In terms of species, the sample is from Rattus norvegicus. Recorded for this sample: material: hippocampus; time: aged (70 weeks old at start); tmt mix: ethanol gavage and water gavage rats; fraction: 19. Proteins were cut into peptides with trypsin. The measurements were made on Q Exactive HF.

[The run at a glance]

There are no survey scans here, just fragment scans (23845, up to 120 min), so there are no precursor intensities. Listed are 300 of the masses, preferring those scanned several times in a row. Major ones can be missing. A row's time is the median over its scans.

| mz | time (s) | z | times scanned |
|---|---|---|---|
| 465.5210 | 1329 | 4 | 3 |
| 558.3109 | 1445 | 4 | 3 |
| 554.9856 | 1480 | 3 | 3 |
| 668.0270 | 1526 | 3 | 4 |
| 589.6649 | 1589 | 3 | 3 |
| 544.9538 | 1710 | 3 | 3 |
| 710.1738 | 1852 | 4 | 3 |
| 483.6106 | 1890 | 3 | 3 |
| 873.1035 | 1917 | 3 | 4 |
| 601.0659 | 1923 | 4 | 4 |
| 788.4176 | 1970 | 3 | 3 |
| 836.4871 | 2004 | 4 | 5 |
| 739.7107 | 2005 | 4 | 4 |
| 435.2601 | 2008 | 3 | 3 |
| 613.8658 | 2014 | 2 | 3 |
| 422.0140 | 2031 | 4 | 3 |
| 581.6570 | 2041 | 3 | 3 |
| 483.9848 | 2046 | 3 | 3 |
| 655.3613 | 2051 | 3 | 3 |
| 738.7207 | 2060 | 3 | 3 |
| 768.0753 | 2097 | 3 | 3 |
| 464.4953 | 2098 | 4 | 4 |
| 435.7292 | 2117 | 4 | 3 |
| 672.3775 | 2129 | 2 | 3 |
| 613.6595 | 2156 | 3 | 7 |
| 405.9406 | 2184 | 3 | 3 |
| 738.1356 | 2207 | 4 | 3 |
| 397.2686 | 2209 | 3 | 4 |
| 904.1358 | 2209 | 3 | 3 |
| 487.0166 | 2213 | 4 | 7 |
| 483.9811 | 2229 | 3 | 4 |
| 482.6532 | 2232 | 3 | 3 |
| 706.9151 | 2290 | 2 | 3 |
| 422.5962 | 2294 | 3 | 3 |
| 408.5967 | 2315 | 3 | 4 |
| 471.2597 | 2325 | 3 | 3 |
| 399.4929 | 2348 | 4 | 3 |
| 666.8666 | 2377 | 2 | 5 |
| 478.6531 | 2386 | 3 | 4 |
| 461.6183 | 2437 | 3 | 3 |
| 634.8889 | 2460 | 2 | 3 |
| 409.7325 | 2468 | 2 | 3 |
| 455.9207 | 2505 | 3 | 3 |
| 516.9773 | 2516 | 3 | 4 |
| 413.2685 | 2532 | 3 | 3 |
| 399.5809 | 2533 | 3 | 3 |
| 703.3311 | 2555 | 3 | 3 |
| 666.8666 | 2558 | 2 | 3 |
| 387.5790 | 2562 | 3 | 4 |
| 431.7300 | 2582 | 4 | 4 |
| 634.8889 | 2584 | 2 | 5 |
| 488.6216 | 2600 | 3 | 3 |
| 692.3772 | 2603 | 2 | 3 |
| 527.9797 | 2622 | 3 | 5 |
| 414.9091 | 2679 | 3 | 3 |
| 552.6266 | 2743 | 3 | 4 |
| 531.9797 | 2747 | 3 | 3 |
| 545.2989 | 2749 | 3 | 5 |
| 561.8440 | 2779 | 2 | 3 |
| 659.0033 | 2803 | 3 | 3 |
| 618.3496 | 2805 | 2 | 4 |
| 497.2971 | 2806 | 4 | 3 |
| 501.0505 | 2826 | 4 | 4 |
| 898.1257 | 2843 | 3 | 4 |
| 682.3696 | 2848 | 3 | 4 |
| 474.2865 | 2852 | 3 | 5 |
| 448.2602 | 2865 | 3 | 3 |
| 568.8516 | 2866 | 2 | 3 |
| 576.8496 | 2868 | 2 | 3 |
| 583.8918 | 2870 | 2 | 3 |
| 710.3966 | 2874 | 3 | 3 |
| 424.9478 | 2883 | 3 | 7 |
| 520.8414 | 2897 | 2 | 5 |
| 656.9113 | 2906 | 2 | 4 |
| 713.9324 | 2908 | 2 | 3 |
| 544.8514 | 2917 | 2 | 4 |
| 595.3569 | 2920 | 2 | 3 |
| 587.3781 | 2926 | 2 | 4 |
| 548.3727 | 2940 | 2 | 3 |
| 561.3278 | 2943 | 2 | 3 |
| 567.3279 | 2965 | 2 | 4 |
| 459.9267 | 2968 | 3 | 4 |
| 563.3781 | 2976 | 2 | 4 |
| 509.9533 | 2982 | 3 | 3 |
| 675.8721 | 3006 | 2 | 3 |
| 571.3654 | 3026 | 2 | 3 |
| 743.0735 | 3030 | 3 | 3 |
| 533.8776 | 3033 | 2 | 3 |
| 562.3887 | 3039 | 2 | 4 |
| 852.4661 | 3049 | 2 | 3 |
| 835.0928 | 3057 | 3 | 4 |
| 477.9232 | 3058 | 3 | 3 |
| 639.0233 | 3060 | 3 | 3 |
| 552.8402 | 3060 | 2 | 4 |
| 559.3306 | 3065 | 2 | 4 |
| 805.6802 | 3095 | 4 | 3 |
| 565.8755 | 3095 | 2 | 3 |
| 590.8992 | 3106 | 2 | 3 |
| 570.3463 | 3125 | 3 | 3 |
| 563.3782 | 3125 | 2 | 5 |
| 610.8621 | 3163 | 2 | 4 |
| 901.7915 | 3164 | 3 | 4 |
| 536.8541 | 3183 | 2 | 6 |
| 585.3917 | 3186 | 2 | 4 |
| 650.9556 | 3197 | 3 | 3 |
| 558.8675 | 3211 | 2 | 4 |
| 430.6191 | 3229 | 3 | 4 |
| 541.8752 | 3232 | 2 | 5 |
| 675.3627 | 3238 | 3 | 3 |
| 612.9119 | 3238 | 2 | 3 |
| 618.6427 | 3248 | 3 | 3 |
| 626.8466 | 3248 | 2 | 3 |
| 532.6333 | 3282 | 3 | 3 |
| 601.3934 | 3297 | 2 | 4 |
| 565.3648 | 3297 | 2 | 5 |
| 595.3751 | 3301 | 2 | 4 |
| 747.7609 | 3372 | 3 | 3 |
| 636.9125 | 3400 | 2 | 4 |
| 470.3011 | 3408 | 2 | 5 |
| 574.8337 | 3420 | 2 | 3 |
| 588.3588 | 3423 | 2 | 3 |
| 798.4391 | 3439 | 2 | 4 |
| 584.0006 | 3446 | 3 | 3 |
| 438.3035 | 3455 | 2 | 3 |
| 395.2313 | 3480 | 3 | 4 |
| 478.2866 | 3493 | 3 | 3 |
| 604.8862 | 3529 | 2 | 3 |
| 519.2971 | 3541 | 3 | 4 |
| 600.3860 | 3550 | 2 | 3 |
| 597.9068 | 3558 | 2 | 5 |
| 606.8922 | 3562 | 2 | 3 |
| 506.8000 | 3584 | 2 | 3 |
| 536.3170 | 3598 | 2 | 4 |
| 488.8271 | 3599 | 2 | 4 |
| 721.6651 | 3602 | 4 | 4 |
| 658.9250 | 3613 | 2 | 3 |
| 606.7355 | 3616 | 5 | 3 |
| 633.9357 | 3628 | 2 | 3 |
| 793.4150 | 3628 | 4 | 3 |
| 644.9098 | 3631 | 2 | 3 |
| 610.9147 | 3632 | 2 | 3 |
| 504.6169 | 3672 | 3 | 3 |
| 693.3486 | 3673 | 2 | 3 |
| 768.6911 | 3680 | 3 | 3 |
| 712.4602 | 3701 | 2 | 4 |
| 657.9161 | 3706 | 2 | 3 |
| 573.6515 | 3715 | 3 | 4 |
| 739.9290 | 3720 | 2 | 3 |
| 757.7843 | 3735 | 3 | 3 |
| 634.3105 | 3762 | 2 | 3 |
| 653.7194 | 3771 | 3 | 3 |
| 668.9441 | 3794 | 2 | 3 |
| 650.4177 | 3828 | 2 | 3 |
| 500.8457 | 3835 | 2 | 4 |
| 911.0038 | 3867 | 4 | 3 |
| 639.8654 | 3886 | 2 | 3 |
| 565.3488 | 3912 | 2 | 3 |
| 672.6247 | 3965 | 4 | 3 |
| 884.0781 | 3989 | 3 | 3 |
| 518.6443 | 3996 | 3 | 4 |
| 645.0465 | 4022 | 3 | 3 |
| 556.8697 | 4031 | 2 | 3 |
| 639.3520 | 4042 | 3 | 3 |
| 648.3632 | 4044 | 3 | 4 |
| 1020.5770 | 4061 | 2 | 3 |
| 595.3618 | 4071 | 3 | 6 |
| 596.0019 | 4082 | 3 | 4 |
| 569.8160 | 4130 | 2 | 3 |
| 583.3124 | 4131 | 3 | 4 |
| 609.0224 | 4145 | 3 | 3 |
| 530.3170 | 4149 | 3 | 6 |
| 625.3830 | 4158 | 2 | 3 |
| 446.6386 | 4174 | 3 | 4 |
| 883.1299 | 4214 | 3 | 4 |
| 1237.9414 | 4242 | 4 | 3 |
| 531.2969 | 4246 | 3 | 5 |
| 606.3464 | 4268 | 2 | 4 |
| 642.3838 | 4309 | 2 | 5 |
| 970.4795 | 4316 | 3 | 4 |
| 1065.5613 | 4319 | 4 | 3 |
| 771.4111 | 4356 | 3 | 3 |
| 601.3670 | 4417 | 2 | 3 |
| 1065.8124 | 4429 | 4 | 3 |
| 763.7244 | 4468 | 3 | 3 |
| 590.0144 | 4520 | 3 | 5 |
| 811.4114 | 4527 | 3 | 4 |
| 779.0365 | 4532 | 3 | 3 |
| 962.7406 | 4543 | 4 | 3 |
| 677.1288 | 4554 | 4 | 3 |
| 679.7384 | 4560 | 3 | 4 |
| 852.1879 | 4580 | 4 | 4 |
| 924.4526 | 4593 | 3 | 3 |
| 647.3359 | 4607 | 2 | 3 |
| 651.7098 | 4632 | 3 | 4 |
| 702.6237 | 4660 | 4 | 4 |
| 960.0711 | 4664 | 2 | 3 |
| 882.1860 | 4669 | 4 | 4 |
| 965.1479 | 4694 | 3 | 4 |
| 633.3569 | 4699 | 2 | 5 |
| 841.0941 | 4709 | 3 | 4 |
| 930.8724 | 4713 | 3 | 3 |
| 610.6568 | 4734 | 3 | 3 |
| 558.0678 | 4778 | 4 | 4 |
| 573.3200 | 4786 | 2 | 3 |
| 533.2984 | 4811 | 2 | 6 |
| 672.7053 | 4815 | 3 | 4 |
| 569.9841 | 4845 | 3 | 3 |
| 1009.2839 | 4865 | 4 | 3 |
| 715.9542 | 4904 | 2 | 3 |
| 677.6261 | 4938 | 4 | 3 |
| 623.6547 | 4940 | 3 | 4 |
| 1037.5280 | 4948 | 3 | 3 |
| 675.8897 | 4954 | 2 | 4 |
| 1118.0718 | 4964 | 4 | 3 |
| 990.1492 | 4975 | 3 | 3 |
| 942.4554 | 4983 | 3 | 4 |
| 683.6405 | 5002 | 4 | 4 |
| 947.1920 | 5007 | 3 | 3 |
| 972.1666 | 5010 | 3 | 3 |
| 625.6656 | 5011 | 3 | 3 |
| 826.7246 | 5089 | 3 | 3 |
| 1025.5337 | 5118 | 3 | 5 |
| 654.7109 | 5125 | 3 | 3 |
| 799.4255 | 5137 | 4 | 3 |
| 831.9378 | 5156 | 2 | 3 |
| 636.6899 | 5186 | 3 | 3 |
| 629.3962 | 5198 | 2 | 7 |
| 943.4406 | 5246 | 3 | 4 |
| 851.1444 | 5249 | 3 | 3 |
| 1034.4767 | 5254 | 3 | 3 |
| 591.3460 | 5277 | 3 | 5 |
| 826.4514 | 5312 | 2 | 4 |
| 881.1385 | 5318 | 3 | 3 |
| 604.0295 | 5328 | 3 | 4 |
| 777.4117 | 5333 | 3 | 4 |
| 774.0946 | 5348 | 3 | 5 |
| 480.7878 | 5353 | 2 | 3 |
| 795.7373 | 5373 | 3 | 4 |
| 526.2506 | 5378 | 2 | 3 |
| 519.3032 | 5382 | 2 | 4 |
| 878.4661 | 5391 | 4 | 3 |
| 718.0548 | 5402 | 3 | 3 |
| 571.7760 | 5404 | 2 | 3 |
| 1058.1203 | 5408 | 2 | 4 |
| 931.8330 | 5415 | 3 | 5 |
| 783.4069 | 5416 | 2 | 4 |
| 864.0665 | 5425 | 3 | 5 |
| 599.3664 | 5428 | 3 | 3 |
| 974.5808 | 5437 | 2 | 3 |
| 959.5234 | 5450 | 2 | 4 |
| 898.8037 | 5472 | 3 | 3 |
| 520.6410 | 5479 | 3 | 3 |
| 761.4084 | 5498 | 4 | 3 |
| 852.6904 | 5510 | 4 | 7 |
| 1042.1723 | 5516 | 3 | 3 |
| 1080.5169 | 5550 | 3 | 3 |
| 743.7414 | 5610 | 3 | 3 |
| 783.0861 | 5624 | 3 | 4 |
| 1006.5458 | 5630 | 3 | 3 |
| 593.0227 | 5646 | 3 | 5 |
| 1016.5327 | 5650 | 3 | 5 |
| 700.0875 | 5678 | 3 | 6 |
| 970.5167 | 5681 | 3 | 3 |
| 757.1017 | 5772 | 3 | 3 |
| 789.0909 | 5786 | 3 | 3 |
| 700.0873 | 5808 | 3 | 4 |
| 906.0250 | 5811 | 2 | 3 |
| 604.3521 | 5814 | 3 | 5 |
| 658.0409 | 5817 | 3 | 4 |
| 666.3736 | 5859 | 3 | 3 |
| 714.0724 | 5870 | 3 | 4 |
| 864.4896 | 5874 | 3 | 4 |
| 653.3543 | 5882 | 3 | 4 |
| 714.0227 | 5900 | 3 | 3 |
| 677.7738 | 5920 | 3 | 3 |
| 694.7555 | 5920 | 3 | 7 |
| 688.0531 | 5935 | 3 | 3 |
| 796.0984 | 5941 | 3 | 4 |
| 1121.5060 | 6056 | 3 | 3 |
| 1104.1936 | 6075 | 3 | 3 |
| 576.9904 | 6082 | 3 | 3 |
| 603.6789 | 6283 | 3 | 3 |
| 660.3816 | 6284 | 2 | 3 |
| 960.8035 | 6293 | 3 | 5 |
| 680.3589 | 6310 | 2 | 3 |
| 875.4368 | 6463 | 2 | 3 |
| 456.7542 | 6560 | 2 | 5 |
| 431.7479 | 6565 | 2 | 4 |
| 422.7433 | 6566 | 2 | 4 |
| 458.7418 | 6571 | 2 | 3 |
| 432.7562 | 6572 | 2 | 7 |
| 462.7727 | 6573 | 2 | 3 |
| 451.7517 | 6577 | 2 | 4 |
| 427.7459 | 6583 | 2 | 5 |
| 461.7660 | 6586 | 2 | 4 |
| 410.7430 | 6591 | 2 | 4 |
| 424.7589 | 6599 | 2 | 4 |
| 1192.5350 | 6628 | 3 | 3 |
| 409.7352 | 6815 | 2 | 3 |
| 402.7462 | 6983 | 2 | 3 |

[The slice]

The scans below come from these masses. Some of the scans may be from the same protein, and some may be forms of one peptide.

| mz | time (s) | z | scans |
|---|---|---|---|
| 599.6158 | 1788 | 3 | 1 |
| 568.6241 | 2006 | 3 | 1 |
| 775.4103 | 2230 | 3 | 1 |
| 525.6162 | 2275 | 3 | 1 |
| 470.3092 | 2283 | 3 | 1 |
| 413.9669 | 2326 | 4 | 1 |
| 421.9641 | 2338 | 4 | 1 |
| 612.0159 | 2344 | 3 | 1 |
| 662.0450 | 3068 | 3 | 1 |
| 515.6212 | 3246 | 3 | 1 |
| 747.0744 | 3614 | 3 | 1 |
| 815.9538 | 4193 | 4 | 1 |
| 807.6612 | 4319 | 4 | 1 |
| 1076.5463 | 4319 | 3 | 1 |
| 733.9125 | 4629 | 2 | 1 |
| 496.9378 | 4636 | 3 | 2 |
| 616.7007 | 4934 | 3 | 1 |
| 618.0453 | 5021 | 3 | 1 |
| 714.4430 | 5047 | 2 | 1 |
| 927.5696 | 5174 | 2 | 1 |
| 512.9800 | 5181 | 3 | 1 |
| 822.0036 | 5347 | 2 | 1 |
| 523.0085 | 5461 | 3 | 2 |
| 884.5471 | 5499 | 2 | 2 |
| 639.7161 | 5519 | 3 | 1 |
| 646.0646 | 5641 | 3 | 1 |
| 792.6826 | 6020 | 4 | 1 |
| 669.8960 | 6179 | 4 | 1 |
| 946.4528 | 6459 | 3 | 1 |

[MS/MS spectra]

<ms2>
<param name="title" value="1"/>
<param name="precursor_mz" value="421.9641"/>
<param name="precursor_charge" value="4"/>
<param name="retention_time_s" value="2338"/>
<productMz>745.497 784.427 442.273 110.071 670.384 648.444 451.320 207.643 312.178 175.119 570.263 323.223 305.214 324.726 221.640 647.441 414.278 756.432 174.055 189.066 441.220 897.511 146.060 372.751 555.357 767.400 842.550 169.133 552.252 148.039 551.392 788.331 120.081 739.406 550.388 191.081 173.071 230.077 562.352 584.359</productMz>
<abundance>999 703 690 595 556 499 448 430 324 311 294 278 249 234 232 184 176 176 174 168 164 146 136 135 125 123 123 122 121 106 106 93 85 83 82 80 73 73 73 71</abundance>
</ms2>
Call: [TMTpro]-HLDNLW[Dioxidation]EEHR, fairly confident
Labelled peaks:
b4 784.43
b1 442.27
H immonium 110.07
b3 670.38
y2 312.18
y1 175.12
y4 570.26
whole tag 305.21
b1++ 221.64
a1 414.28
a4 756.43
y3 441.22
b5 897.51
b2 555.36
b4-NH3 767.40
y4-H2O 552.25
y5 788.33
internal-DN 230.08

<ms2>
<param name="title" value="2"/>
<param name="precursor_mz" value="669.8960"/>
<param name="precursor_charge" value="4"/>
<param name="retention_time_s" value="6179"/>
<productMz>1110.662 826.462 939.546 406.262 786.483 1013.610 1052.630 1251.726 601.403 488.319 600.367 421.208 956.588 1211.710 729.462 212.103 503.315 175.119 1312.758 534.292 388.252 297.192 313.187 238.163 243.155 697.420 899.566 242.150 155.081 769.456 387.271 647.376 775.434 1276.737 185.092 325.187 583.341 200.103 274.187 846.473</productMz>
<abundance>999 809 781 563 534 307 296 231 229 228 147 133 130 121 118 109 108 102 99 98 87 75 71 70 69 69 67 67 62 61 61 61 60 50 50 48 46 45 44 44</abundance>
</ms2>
Call: [TMTpro]-TPPPELLQALTTPGGLGQLTLVR, confident
Labelled peaks:
y11 1110.66
b5 826.46
b6 939.55
b1 406.26
y7 786.48
y10 1013.61
b7 1052.63
b9 1251.73
y5 601.40
y4 488.32
b3 600.37
internal-PPPE 421.21
y9 956.59
y12 1211.71
y6 729.46
internal-PGG 212.10
b2 503.32
y1 175.12
y13 1312.76
internal-PPPEL 534.29
internal-LQA 313.19
b4 697.42
y8 899.57
internal-LQ 242.15
internal-PG 155.08
y7-NH3 769.46
y3 387.27
internal-PPPELL 647.38
internal-PGGL 325.19
internal-QA 200.10
y2 274.19

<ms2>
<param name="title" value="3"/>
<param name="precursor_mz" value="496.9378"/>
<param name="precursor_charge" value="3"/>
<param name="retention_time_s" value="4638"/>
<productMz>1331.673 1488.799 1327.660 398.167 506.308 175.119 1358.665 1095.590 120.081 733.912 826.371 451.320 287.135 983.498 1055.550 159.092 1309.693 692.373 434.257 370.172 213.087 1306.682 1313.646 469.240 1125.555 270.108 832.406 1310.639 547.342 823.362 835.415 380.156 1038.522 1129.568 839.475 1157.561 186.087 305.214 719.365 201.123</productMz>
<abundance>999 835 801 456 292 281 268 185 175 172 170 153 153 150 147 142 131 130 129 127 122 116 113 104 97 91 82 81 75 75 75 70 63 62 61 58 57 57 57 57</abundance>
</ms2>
Call: [TMTpro]-ELVEADLFAR + a sodium ion in place of a proton (+21.982 Da) (site open), fairly confident
Labelled peaks:
p 1488.80
y4 506.31
y1 175.12
F immonium 120.08
y7-NH3 826.37
b6 983.50
y9 1055.55
y6 692.37
b1 434.26
b2 547.34
y9-NH3 1038.52
whole tag 305.21

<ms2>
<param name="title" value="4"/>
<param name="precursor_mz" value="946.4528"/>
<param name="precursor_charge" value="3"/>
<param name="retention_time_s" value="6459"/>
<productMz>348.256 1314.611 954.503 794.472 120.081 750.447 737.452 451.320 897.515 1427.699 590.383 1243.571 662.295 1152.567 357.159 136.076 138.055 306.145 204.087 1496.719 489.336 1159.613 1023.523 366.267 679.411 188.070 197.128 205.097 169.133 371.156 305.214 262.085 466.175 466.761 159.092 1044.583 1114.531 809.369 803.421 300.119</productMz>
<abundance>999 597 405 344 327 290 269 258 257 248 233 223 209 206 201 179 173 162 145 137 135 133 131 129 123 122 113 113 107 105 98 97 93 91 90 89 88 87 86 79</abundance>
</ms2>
Call: [TMTpro]-ALTFGC[Carbamidomethyl]C[Carbamidomethyl]EALC[Carbamidomethyl]VLSAAFPVC[Carbamidomethyl]TW, confident
Labelled peaks:
a1 348.26
b9 1314.61
b6 954.50
b5 794.47
F immonium 120.08
b4 737.45
b10 1427.70
b3 590.38
b8 1243.57
y5 662.30
internal-PVC[Carbamidomethyl] 357.16
y2 306.15
b2 489.34
internal-PV 197.13
y1 205.10
internal-PV-CO 169.13
whole tag 305.21
internal-C[Carbamidomethyl]T 262.09
y3 466.18
W immonium 159.09
b7 1114.53
y6 809.37

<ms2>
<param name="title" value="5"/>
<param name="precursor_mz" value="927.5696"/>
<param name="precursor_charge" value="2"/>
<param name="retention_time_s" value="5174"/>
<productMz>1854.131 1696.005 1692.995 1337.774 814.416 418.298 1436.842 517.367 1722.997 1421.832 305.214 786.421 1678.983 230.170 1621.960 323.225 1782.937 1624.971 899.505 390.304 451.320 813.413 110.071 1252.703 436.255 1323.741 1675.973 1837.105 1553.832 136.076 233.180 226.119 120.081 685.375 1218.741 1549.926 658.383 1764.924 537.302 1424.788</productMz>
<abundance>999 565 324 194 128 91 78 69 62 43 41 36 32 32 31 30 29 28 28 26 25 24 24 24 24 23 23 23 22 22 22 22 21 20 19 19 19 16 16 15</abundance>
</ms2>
Call: [TMTpro]-IVPNILLEQGK[TMTpro], carrying a sodium ion in place of a proton (+21.982 Da) at an undetermined site, tentative
Labelled peaks:
p 1854.13
y9 1337.77
b1 418.30
y10 1436.84
b2 517.37
whole tag 305.21
a1 390.30
y1 451.32
b8 1218.74

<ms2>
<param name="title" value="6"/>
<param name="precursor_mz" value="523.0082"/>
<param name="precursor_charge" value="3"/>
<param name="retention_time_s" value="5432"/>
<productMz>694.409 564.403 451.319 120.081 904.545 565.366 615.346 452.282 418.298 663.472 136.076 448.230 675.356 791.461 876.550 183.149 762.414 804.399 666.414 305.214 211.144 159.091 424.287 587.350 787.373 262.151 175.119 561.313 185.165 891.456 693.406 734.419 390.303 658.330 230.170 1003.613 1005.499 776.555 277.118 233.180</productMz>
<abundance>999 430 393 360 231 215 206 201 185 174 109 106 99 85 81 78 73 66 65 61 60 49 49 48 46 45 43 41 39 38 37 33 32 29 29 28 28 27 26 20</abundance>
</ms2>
Call: [TMTpro]-LFEPLVIK[TMTpro], confident
Labelled peaks:
b3 694.41
y2 564.40
y1 451.32
F immonium 120.08
b5 904.55
b2 565.37
b1 418.30
y3 663.47
b4 791.46
a5 876.55
internal-PL-CO 183.15
a3 666.41
whole tag 305.21
internal-PL 211.14
a1 390.30
b6 1003.61
y4 776.56
internal-FE 277.12

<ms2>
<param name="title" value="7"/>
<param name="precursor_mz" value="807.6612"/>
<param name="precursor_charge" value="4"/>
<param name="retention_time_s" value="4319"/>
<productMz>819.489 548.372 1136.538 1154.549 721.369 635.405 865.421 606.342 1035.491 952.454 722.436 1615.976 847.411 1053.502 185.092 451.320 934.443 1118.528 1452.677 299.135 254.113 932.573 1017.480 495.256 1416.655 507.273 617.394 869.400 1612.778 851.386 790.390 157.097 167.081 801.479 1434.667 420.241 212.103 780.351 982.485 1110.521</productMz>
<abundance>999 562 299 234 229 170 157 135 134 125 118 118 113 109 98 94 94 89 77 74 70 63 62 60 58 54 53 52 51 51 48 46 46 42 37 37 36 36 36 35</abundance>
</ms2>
Call: [TMTpro]-DSVDSGSTTPNSPVSESALC[Carbamidomethyl]IPSSPK[TMTpro], confident
Labelled peaks:
y5 819.49
y2 548.37
b9-H2O 1136.54
b9 1154.55
b4 721.37
y3 635.41
b6 865.42
b3 606.34
b8-H2O 1035.49
b7 952.45
y4 722.44
b6-H2O 847.41
b8 1053.50
internal-SP 185.09
y1 451.32
b7-H2O 934.44
b12 1452.68
internal-PNS 299.14
y6 932.57
internal-PNSPV 495.26
b2 507.27
y3-H2O 617.39
b5-H2O 790.39
internal-SP-CO 157.10
internal-SP-H2O 167.08
y5-H2O 801.48
b12-H2O 1434.67
b1 420.24
internal-PN 212.10

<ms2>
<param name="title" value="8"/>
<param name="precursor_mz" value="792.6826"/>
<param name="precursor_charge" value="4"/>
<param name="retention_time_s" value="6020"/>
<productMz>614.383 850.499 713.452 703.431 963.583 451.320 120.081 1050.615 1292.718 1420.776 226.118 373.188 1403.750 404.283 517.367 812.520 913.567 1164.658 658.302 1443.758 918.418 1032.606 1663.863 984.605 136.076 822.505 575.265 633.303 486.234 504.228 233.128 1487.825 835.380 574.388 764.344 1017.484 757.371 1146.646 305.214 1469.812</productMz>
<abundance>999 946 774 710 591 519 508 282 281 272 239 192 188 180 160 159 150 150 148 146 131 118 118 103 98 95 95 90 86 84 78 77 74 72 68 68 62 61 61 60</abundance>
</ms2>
Call: [TMTpro]-VIGEFLSNQQPYPQFMATVVYK[TMTpro], confident
Labelled peaks:
y2 614.38
b5 850.50
y3 713.45
b4 703.43
b6 963.58
y1 451.32
F immonium 120.08
b7 1050.62
b9 1292.72
b10 1420.78
internal-QP 226.12
internal-PQF 373.19
b10-NH3 1403.75
b1 404.28
b2 517.37
y4 812.52
y5 913.57
b8 1164.66
b7-H2O 1032.61
b12-NH3 1663.86
y6 984.61
Y immonium 136.08
a5 822.51
internal-PQFMA 575.27
internal-PYPQF 633.30
internal-QPYP 486.23
internal-PQFM 504.23
y10 1487.83
b3 574.39
internal-PYPQFM 764.34
b8-H2O 1146.65
whole tag 305.21
y10-H2O 1469.81

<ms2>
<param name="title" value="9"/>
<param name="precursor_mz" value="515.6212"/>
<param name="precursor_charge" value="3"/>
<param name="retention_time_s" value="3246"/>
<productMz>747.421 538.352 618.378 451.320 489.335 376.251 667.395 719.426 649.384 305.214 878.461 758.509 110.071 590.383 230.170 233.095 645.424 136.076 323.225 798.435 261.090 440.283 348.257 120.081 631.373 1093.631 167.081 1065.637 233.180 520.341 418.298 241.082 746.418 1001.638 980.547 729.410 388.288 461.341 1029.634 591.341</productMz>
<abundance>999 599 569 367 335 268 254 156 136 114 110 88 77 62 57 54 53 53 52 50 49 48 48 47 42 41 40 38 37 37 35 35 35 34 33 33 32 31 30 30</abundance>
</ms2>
Call: [TMTpro]-ALEEMESK[TMTpro], confident
Labelled peaks:
b4 747.42
y2 538.35
b3 618.38
y1 451.32
b2 489.34
b1 376.25
y3 667.40
a4 719.43
y3-H2O 649.38
whole tag 305.21
b5 878.46
a3 590.38
internal-EM-CO 233.10
y4 798.44
internal-EM 261.09
a1 348.26
y2-H2O 520.34
b4-H2O 729.41
a2 461.34

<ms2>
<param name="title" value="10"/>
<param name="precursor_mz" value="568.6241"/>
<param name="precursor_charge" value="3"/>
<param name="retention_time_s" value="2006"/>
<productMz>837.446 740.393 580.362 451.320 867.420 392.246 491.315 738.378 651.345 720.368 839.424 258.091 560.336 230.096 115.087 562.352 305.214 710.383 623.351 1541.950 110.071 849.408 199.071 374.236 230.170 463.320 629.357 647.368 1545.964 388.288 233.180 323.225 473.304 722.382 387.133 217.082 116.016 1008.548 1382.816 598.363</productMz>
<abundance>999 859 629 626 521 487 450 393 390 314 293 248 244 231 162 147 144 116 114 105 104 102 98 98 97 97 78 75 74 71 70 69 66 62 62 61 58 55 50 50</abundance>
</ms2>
Call: [TMTpro]-SVC[Carbamidomethyl]SEPC[Carbamidomethyl]EK[TMTpro], confident
Labelled peaks:
y4 837.45
y3 740.39
y2 580.36
y1 451.32
b5 867.42
b1 392.25
b2 491.32
b4 738.38
b3 651.35
b4-H2O 720.37
a5 839.42
internal-PC[Carbamidomethyl] 258.09
internal-PC[Carbamidomethyl]-CO 230.10
y2-H2O 562.35
whole tag 305.21
a4 710.38
a3 623.35
b5-H2O 849.41
internal-SE-H2O 199.07
a2 463.32
b2-H2O 473.30
y3-H2O 722.38
internal-EPC[Carbamidomethyl] 387.13
internal-SE 217.08

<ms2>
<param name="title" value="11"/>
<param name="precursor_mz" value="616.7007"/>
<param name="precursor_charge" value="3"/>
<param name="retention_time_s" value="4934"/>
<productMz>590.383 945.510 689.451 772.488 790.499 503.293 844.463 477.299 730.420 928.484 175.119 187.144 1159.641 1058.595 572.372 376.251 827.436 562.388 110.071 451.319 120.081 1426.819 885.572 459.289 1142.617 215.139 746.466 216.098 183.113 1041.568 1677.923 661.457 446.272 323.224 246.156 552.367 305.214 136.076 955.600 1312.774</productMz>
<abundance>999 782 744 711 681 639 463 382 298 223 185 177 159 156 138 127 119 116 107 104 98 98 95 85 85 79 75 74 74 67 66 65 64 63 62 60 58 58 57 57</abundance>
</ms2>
Call: [TMTpro]-ATLVTITNNIGSIAR, confident
Labelled peaks:
b3 590.38
y9 945.51
b4 689.45
b5-H2O 772.49
b5 790.50
y5 503.29
y8 844.46
b2 477.30
y7 730.42
y9-NH3 928.48
y1 175.12
internal-TL-CO 187.14
y11 1159.64
y10 1058.60
b3-H2O 572.37
b1 376.25
y8-NH3 827.44
a3 562.39
b6-H2O 885.57
b2-H2O 459.29
y11-NH3 1142.62
internal-TL 215.14
internal-TN 216.10
y10-NH3 1041.57
a4 661.46
y4 446.27
y2 246.16
whole tag 305.21

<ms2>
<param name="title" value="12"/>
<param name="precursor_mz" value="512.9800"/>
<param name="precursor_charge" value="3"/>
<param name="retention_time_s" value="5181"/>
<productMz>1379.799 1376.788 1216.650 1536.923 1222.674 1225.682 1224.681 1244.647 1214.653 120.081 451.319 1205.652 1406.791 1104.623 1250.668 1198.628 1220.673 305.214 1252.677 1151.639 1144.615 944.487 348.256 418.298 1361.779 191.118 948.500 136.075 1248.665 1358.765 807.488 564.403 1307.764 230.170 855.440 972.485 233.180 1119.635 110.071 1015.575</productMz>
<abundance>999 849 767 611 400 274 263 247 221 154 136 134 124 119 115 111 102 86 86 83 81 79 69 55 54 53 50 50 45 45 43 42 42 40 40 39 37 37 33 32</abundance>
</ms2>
Call: unassigned

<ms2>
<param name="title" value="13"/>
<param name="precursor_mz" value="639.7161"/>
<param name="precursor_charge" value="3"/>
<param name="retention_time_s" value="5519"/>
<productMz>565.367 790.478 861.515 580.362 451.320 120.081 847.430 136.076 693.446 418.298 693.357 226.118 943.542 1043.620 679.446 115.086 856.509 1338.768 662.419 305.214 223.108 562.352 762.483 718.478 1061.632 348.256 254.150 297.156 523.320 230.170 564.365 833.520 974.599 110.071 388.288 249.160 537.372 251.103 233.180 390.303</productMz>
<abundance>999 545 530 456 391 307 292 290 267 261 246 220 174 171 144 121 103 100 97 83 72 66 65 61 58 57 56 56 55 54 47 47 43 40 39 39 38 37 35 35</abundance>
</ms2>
Call: [TMTpro]-LFPQAISYLEK[TMTpro], confident
Labelled peaks:
b2 565.37
b4 790.48
b5 861.52
y2 580.36
y1 451.32
F immonium 120.08
Y immonium 136.08
y3 693.45
b1 418.30
internal-PQ 226.12
y5 943.54
b7-H2O 1043.62
y4 856.51
b3 662.42
whole tag 305.21
internal-SY-CO 223.11
y2-H2O 562.35
a4 762.48
b7 1061.63
internal-PQA 297.16
a5 833.52
b6 974.60
a2 537.37
internal-SY 251.10
a1 390.30

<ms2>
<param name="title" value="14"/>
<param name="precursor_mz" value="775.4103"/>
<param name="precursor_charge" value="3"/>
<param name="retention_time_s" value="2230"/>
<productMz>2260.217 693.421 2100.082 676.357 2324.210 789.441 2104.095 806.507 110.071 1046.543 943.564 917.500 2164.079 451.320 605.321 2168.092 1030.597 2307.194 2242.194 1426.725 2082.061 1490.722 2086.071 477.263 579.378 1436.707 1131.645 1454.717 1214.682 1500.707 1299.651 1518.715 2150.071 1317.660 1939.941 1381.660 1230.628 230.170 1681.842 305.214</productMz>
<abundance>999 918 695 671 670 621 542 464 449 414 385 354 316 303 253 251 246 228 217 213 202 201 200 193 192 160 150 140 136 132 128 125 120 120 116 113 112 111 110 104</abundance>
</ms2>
Call: [TMTpro]-GDGAALQEM[Oxidation]TSHINQK[TMTpro], confident
Labelled peaks:
y3 693.42
b5 676.36
p 2324.21
b6 789.44
y4 806.51
H immonium 110.07
b8 1046.54
y5 943.56
b7 917.50
y1 451.32
b4 605.32
y6 1030.60
a12 1490.72
b2 477.26
y2 579.38
y7 1131.65
b12-CH4SO 1454.72
y8-CH4SO 1214.68
b12-H2O 1500.71
b12 1518.72
b11-CH4SO 1317.66
b11 1381.66
b10-CH4SO 1230.63
b14-CH4SO 1681.84
whole tag 305.21

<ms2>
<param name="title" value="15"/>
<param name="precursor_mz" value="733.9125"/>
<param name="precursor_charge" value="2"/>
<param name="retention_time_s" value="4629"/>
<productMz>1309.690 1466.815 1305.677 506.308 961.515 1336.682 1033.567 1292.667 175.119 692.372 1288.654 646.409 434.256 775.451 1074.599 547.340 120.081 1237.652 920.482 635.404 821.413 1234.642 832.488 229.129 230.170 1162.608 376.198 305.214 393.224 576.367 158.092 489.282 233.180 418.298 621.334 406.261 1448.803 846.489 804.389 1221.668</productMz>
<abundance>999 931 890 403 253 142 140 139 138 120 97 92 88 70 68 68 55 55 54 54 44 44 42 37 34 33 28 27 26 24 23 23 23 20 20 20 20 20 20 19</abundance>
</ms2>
Relative to scan 3, this peptide measures about 21.98 Da lighter. Recurring here: scan 3's b1, b2, y1, y4 and y6. Moved by the same mass: that scan's b6 to 961.52, y9 to 1033.57.
Call: [TMTpro]-ELVEADLFAR, confident
Labelled peaks:
p 1466.82
y4 506.31
b6 961.52
y9 1033.57
y1 175.12
y6 692.37
b3 646.41
b1 434.26
b4 775.45
b7 1074.60
b2 547.34
F immonium 120.08
y8 920.48
y7 821.41
y2-NH3 229.13
y3-NH3 376.20
whole tag 305.21
y3 393.22
y1-NH3 158.09
y4-NH3 489.28
y5 621.33
a1 406.26
b5 846.49
y7-NH3 804.39
b8 1221.67

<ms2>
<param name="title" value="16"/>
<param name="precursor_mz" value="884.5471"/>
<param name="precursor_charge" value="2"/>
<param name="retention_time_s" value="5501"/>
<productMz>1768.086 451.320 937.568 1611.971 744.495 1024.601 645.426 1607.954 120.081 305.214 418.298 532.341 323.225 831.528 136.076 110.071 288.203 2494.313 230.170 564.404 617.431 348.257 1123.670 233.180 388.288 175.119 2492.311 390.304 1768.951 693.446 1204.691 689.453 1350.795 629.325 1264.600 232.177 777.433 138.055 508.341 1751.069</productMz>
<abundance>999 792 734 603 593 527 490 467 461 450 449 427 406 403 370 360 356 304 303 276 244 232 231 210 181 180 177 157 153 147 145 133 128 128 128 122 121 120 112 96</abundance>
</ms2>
Call: [TMTpro]-LNIVSPFELK[TMTpro], confident
Labelled peaks:
p 1768.09
y1 451.32
y5 937.57
b4 744.50
y6 1024.60
b3 645.43
F immonium 120.08
whole tag 305.21
b1 418.30
b2 532.34
b5 831.53
y2 564.40
a3 617.43
y7 1123.67
a1 390.30
y3 693.45
b8 1204.69
y9 1350.80

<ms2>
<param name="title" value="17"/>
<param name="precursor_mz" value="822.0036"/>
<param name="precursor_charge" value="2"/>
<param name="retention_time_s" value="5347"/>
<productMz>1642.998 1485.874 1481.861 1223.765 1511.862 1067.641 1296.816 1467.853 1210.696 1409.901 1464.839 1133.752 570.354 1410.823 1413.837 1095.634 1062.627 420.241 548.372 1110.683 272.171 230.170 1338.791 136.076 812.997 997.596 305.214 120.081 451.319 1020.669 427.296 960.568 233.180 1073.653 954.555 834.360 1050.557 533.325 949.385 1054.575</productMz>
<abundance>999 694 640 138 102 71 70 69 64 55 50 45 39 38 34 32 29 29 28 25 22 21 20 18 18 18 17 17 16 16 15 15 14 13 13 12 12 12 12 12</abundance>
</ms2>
Call: unknown

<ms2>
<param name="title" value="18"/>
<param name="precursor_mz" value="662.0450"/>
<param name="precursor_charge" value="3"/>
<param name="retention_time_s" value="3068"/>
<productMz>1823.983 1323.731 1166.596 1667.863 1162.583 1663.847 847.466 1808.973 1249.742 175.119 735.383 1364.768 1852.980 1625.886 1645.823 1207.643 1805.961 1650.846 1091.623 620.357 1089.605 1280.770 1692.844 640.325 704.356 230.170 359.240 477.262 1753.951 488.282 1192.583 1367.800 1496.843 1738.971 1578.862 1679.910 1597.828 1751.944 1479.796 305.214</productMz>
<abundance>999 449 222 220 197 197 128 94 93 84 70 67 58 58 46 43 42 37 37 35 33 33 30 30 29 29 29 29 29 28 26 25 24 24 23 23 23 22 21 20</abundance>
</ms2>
Call: [TMTpro]-TVDDLK[TMTpro]SEELAR, confident
Labelled peaks:
y8 1249.74
y1 175.12
b4 735.38
y9 1364.77
b9 1625.89
b3 620.36
b6 1280.77
y6 704.36
y3 359.24
y4 488.28
b7 1367.80
b8 1496.84
b10 1738.97
y11 1578.86
y10 1479.80
whole tag 305.21

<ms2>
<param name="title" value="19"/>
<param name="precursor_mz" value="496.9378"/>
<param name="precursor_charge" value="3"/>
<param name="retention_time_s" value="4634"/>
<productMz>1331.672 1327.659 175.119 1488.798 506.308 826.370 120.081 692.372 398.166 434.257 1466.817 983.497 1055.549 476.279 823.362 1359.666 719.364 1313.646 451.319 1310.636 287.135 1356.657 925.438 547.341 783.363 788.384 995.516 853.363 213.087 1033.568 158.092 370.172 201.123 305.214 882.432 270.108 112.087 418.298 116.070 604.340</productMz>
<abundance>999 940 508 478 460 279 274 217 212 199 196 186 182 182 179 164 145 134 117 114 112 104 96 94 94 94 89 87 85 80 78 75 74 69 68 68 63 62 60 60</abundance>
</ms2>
The same precursor as scan 3 and at about the same time. Recurring here: that scan's b1, b2, b6, y1, y4, y6 and y9.
Call: [TMTpro]-ELVEADLFAR with a sodium ion in place of a proton (+21.982 Da); the site is not settled, fairly confident
Labelled peaks:
y1 175.12
p 1488.80
y4 506.31
y7-NH3 826.37
F immonium 120.08
y6 692.37
b1 434.26
b6 983.50
y9 1055.55
y8-NH3 925.44
b2 547.34
y1-NH3 158.09
whole tag 305.21
R-NH3 immonium 112.09

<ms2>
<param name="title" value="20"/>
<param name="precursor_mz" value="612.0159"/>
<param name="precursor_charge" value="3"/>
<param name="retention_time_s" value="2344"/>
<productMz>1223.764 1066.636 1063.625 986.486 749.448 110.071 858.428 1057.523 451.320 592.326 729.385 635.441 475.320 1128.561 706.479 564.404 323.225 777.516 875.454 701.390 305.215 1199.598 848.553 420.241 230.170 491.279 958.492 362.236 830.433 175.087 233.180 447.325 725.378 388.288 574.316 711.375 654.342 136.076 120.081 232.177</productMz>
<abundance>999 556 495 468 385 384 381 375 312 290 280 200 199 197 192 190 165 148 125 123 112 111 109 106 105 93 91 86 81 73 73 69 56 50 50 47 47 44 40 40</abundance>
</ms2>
Call: [TMTpro]-N[Deamidated]ATHEQAAAALK[TMTpro], confident
Labelled peaks:
b6 986.49
H immonium 110.07
b5 858.43
b7 1057.52
y1 451.32
b3 592.33
b4 729.39
y3 635.44
b8 1128.56
y4 706.48
y2 564.40
y5 777.52
a4 701.39
whole tag 305.22
b9 1199.60
y6 848.55
b1 420.24
b2 491.28
a6 958.49
a5 830.43
b3-H2O 574.32
b4-H2O 711.38

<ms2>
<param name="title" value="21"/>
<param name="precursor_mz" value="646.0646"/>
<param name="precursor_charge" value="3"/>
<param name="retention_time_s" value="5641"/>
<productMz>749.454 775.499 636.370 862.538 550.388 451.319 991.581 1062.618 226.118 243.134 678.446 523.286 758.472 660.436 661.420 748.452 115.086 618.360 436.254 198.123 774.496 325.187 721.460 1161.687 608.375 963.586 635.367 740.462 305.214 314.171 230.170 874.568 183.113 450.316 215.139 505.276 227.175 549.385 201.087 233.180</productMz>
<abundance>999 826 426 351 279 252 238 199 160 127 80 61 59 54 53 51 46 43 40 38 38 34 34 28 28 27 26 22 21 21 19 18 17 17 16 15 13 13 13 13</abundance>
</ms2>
Call: [TMTpro]-MSLILEAVPQVK[TMTpro], confident
Labelled peaks:
b4 749.45
y4 775.50
b3 636.37
b5 862.54
y2 550.39
y1 451.32
b6 991.58
b7 1062.62
internal-PQ 226.12
internal-LE 243.13
y3 678.45
b2 523.29
y4-NH3 758.47
y3-H2O 660.44
y3-NH3 661.42
b3-H2O 618.36
b1 436.25
internal-PQ-CO 198.12
internal-VPQ 325.19
a4 721.46
b8 1161.69
a3 608.38
a6 963.59
whole tag 305.21
internal-LEA 314.17
y5 874.57
internal-LE-CO 215.14
b2-H2O 505.28
internal-LI 227.18
internal-EA 201.09

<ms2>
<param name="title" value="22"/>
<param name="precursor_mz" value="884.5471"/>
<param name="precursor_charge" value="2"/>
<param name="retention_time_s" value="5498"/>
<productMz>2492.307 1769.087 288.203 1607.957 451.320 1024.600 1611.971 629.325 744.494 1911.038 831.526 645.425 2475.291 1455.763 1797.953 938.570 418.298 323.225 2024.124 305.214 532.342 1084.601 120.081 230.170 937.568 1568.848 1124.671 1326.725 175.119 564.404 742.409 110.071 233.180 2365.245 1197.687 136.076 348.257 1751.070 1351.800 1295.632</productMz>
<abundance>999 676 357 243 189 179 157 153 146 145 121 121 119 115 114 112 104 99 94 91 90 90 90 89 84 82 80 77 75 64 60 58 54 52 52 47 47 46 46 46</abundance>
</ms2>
The same precursor as scan 16 and at about the same time. Recurring here: that scan's b2, b3, b4, b5, y1, y2, y5 and y6.
Call: [TMTpro]-LNIVSPFELK[TMTpro], confident
Labelled peaks:
y1 451.32
y6 1024.60
b4 744.49
b5 831.53
b3 645.43
b1 418.30
whole tag 305.21
b2 532.34
F immonium 120.08
y5 937.57
y2 564.40

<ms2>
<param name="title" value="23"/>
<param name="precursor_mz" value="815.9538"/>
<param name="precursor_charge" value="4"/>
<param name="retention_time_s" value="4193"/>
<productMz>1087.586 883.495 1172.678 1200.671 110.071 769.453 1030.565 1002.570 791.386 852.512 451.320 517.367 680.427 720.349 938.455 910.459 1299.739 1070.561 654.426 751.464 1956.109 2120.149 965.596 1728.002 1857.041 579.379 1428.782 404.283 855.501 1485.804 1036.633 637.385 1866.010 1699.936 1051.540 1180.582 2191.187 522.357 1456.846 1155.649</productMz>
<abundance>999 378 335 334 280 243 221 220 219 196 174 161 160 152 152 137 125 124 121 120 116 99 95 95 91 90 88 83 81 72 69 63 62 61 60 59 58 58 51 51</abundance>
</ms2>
Call: unidentified

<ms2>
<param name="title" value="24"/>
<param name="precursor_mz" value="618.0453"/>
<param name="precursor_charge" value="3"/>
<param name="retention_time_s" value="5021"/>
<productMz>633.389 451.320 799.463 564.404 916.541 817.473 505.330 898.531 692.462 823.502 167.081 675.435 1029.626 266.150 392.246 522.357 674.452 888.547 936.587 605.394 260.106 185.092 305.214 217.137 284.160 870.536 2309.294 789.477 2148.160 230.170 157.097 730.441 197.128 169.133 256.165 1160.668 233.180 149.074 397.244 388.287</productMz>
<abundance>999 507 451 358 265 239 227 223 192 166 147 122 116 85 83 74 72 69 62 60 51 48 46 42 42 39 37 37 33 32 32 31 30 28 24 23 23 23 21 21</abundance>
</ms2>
Call: [TMTpro]-SLQPSVLMQLK[TMTpro], confident
Labelled peaks:
b3 633.39
y1 451.32
b5-H2O 799.46
y2 564.40
b6 916.54
b5 817.47
b2 505.33
b6-H2O 898.53
y3 692.46
y4 823.50
internal-PS-H2O 167.08
y3-NH3 675.44
b7 1029.63
internal-PSV-H2O 266.15
b1 392.25
y3-H2O 674.45
a6 888.55
y5 936.59
a3 605.39
internal-MQ 260.11
internal-PS 185.09
whole tag 305.21
internal-PSV 284.16
a5 789.48
internal-PS-CO 157.10
b4 730.44
b8 1160.67
internal-PSVL 397.24

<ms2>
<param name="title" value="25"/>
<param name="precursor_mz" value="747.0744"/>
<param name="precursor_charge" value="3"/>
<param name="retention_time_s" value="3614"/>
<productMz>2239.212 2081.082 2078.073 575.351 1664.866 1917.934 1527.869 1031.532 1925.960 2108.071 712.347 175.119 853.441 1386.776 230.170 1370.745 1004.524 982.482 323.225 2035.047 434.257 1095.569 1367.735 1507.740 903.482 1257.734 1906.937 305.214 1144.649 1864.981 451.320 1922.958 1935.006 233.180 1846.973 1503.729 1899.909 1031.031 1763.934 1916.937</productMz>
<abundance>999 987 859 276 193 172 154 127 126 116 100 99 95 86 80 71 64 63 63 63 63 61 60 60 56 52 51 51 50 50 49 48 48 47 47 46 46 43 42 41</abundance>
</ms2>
Call: [TMTpro]-EYDK[TMTpro]LEYDVTVTR, confident
Labelled peaks:
p 2239.21
y5 575.35
b8 1664.87
y10 1527.87
b3 712.35
y1 175.12
y7 853.44
b6 1386.78
y8 982.48
b1 434.26
y9 1095.57
y12++ 903.48
b5 1257.73
whole tag 305.21
b4 1144.65
b10 1864.98
b10-H2O 1846.97
b9 1763.93

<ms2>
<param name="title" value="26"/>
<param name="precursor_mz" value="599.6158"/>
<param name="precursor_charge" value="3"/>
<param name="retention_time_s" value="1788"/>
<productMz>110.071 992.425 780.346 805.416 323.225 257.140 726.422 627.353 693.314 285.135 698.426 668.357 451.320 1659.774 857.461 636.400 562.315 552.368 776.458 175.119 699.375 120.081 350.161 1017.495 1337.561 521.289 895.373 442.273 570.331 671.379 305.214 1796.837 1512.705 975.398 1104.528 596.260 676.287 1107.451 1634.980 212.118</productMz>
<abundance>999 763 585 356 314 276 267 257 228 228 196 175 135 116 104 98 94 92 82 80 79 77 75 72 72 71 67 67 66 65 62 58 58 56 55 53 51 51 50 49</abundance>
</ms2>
Call: [TMTpro]-HFTDPDSPC[Carbamidomethyl]FNR, confident
Labelled peaks:
H immonium 110.07
y8 992.43
y6 780.35
b4 805.42
y5 693.31
y1 175.12
F immonium 120.08
b6 1017.50
y11-H2O 1337.56
y7 895.37
b1 442.27
whole tag 305.21
p 1796.84
y8-NH3 975.40
b7 1104.53
y4 596.26
y5-NH3 676.29
y9 1107.45

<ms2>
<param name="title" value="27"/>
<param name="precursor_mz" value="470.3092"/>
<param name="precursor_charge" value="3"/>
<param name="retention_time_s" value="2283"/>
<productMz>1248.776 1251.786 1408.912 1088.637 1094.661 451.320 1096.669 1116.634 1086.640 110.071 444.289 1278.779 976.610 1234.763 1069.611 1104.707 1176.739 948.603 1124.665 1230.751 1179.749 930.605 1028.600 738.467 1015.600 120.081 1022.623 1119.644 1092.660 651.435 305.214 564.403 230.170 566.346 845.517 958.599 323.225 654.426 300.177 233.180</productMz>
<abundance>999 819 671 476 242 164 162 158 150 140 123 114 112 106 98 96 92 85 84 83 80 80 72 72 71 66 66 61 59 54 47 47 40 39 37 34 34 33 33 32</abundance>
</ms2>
Call: [TMTpro]-RPLSSLK[TMTpro], fairly confident
Labelled peaks:
p 1408.91
y1 451.32
y6 948.60
a6 930.61
y4 738.47
y3 651.44
whole tag 305.21
y2 564.40
b5 845.52
b6 958.60
b3-NH3 654.43

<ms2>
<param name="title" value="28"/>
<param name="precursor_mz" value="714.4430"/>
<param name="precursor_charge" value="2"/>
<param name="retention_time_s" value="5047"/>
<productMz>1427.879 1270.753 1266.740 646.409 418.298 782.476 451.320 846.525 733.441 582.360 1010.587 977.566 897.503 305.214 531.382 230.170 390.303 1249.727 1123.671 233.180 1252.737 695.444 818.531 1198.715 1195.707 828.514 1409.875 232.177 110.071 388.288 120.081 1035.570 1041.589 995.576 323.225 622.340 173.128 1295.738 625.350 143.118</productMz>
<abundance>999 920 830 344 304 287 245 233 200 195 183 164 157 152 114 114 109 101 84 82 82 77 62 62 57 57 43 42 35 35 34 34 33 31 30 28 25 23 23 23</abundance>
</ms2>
Call: [TMTpro]-LLDSLMK[TMTpro], tentative or [TMTpro]-LIDSLMK[TMTpro], tentative
These differ only by I and L, which have the same mass.
Labelled peaks (top candidate):
p 1427.88
b3 646.41
b1 418.30
y4 782.48
y1 451.32
b5 846.53
b4 733.44
y2 582.36
y6 1010.59
b6 977.57
y5 897.50
whole tag 305.21
b2 531.38
a1 390.30
y3 695.44
a5 818.53
b5-H2O 828.51

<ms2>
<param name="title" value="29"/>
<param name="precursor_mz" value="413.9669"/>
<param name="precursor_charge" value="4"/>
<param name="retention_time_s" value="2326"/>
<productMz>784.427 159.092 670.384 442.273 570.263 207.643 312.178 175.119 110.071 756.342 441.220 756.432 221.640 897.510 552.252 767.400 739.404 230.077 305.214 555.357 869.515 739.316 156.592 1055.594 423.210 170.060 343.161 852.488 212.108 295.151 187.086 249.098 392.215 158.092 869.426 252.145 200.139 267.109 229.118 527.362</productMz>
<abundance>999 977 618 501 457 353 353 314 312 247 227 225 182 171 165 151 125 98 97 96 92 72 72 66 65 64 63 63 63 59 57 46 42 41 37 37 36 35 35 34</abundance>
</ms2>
Relative to scan 1, the neutral mass is about 31.99 Da lighter. The peaks in common include scan 1's b2, b3, b4, b5, y1, y2, y3 and y4. Moved by the same mass: that scan's y5 to 756.34.
Call: [TMTpro]-HLDNLWEEHR, confident
Labelled peaks:
b4 784.43
W immonium 159.09
b3 670.38
b1 442.27
y4 570.26
y2 312.18
y1 175.12
H immonium 110.07
y5 756.34
y3 441.22
a4 756.43
b1++ 221.64
b5 897.51
y4-H2O 552.25
b4-NH3 767.40
internal-DN 230.08
whole tag 305.21
b2 555.36
a5 869.52
y5-NH3 739.32
y2++ 156.59
y3-H2O 423.21
internal-LDN 343.16
y3-H2O++ 212.11
y2-NH3 295.15
internal-EH-H2O 249.10
y1-NH3 158.09
y6 869.43
internal-EH 267.11
internal-LD 229.12
a2 527.36

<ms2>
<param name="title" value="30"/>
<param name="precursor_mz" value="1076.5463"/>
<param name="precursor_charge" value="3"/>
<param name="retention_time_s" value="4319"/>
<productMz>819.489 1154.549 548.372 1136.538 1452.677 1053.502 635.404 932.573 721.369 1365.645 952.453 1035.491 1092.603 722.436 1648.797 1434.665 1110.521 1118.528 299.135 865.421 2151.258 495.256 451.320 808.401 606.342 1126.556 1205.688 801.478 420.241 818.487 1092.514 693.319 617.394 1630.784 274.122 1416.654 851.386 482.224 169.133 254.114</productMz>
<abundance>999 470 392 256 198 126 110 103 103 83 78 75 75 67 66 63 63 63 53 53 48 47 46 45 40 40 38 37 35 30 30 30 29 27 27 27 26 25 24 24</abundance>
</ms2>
Same neutral mass as scan 7, in a different charge state and at about the same time. Recurring here: scan 7's b9, b12, y1, y2, y3, y4, y5 and y6.
Call: [TMTpro]-DSVDSGSTTPNSPVSESALC[Carbamidomethyl]IPSSPK[TMTpro], confident
Labelled peaks:
y5 819.49
b9 1154.55
y2 548.37
b9-H2O 1136.54
b12 1452.68
b8 1053.50
y3 635.40
y6 932.57
b4 721.37
b11 1365.65
b7 952.45
b8-H2O 1035.49
y7 1092.60
y4 722.44
b14 1648.80
b12-H2O 1434.67
internal-PNS 299.14
b6 865.42
internal-PNSPV 495.26
y1 451.32
b5 808.40
b3 606.34
a9 1126.56
y8 1205.69
y5-H2O 801.48
b1 420.24
y3-H2O 617.39
b14-H2O 1630.78
internal-LC[Carbamidomethyl] 274.12

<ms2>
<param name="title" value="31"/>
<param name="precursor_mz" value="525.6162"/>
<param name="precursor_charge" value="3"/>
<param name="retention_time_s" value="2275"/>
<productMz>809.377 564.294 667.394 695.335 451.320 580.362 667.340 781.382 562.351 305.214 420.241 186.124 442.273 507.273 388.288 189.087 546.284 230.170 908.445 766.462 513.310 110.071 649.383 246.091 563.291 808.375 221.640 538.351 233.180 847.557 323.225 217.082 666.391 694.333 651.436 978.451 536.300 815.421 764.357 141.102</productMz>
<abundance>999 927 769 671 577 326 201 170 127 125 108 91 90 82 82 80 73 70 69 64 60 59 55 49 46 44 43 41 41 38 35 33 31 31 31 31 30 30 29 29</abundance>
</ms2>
Call: [TMTpro]-DSGMNVSEK[TMTpro], confident
Labelled peaks:
b5 809.38
b3 564.29
y3 667.39
b4 695.34
y1 451.32
y2 580.36
a4 667.34
a5 781.38
y2-H2O 562.35
whole tag 305.21
b1 420.24
b2 507.27
internal-SE-CO 189.09
b3-H2O 546.28
b6 908.45
y4 766.46
y3-H2O 649.38
internal-MN 246.09
internal-SE 217.08
b7-NH3 978.45
a3 536.30

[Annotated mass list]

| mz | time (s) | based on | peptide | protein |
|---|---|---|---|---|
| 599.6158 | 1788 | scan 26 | [TMTpro]-HFTDPDSPC[Carbamidomethyl]FNR | Rnf14 |
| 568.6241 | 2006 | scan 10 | [TMTpro]-SVC[Carbamidomethyl]SEPC[Carbamidomethyl]EK[TMTpro] | Grm5 |
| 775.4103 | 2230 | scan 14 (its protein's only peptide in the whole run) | [TMTpro]-GDGAALQEM[Oxidation]TSHINQK[TMTpro] | Tsr2 (rests on one peptide) |
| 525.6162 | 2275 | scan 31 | [TMTpro]-DSGMNVSEK[TMTpro] | Prickle2 |
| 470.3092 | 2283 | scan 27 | [TMTpro]-RPLSSLK[TMTpro] | Prickle2 |
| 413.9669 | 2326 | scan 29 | [TMTpro]-HLDNLWEEHR | Rnf14 |
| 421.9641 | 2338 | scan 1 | [TMTpro]-HLDNLW[Dioxidation]EEHR | Rnf14 |
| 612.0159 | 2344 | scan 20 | [TMTpro]-N[Deamidated]ATHEQAAAALK[TMTpro] | Dlg3 |
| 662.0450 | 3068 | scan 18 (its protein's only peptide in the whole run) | [TMTpro]-TVDDLK[TMTpro]SEELAR | Shroom2 (rests on one peptide) |
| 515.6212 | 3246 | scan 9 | [TMTpro]-ALEEMESK[TMTpro] | Rnf14 |
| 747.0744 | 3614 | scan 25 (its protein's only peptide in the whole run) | [TMTpro]-EYDK[TMTpro]LEYDVTVTR | Plekha5 (rests on one peptide) |
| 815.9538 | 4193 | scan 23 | not assigned | - |
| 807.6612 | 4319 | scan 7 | [TMTpro]-DSVDSGSTTPNSPVSESALC[Carbamidomethyl]IPSSPK[TMTpro] | Grm5 |
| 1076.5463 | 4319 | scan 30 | [TMTpro]-DSVDSGSTTPNSPVSESALC[Carbamidomethyl]IPSSPK[TMTpro] | Grm5 |
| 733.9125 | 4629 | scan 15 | [TMTpro]-ELVEADLFAR | Rnf14 |
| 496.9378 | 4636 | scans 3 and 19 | [TMTpro]-ELVEADLFAR with a sodium ion in place of a proton (+21.982 Da) (unlocalised) | Rnf14 |
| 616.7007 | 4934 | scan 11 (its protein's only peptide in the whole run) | [TMTpro]-ATLVTITNNIGSIAR | Pank1 (rests on one peptide) |
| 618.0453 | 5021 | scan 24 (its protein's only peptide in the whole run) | [TMTpro]-SLQPSVLMQLK[TMTpro] | Commd5 (rests on one peptide) |
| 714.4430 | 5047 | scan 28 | [TMTpro]-LLDSLMK[TMTpro] (I or L uncertain) | Grm5 |
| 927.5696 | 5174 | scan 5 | [TMTpro]-IVPNILLEQGK[TMTpro], carrying a sodium ion in place of a proton (+21.982 Da) at an undetermined site (only a guess) | Cs, if the peptide is right |
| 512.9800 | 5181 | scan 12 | not assigned | - |
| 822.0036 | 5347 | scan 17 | not assigned | - |
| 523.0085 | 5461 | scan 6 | [TMTpro]-LFEPLVIK[TMTpro] | Htt |
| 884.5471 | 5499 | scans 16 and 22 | [TMTpro]-LNIVSPFELK[TMTpro] | Rnf14 |
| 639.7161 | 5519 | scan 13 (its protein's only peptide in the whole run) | [TMTpro]-LFPQAISYLEK[TMTpro] | Lmln (rests on one peptide) |
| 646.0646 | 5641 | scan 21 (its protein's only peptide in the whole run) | [TMTpro]-MSLILEAVPQVK[TMTpro] | Gmpr (rests on one peptide) |
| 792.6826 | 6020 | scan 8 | [TMTpro]-VIGEFLSNQQPYPQFMATVVYK[TMTpro] | Htt |
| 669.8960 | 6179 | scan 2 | [TMTpro]-TPPPELLQALTTPGGLGQLTLVR | Htt |
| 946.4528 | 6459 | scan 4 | [TMTpro]-ALTFGC[Carbamidomethyl]C[Carbamidomethyl]EALC[Carbamidomethyl]VLSAAFPVC[Carbamidomethyl]TW | Htt |

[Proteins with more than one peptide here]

- Scans 1, 3, 9, 15, 16, 19, 22, 26 and 29: 5 peptides of E3 ubiquitin-protein ligase RNF14 (Rnf14, A6J3G1). These scans cover residues 109-118, 138-147, 286-295, 392-399 and 450-461 of its 479 residues.
- Scans 2, 4, 6 and 8: 4 peptides of Huntingtin (Htt, P51111). These scans cover residues 356-378, 991-1012, 1395-1402 and 2965-2986 of its 3110 residues.
- Scans 7, 10, 28 and 30: 3 peptides of Metabotropic glutamate receptor 5 (Grm5, P31424). These scans cover residues 436-442, 508-516 and 1162-1187 of its 1203 residues.
- Scans 27 and 31: 2 peptides of Prickle planar cell polarity protein 2 (Prickle2, A0ABK0LLG8). These scans cover residues 525-531 and 581-589 of its 847 residues.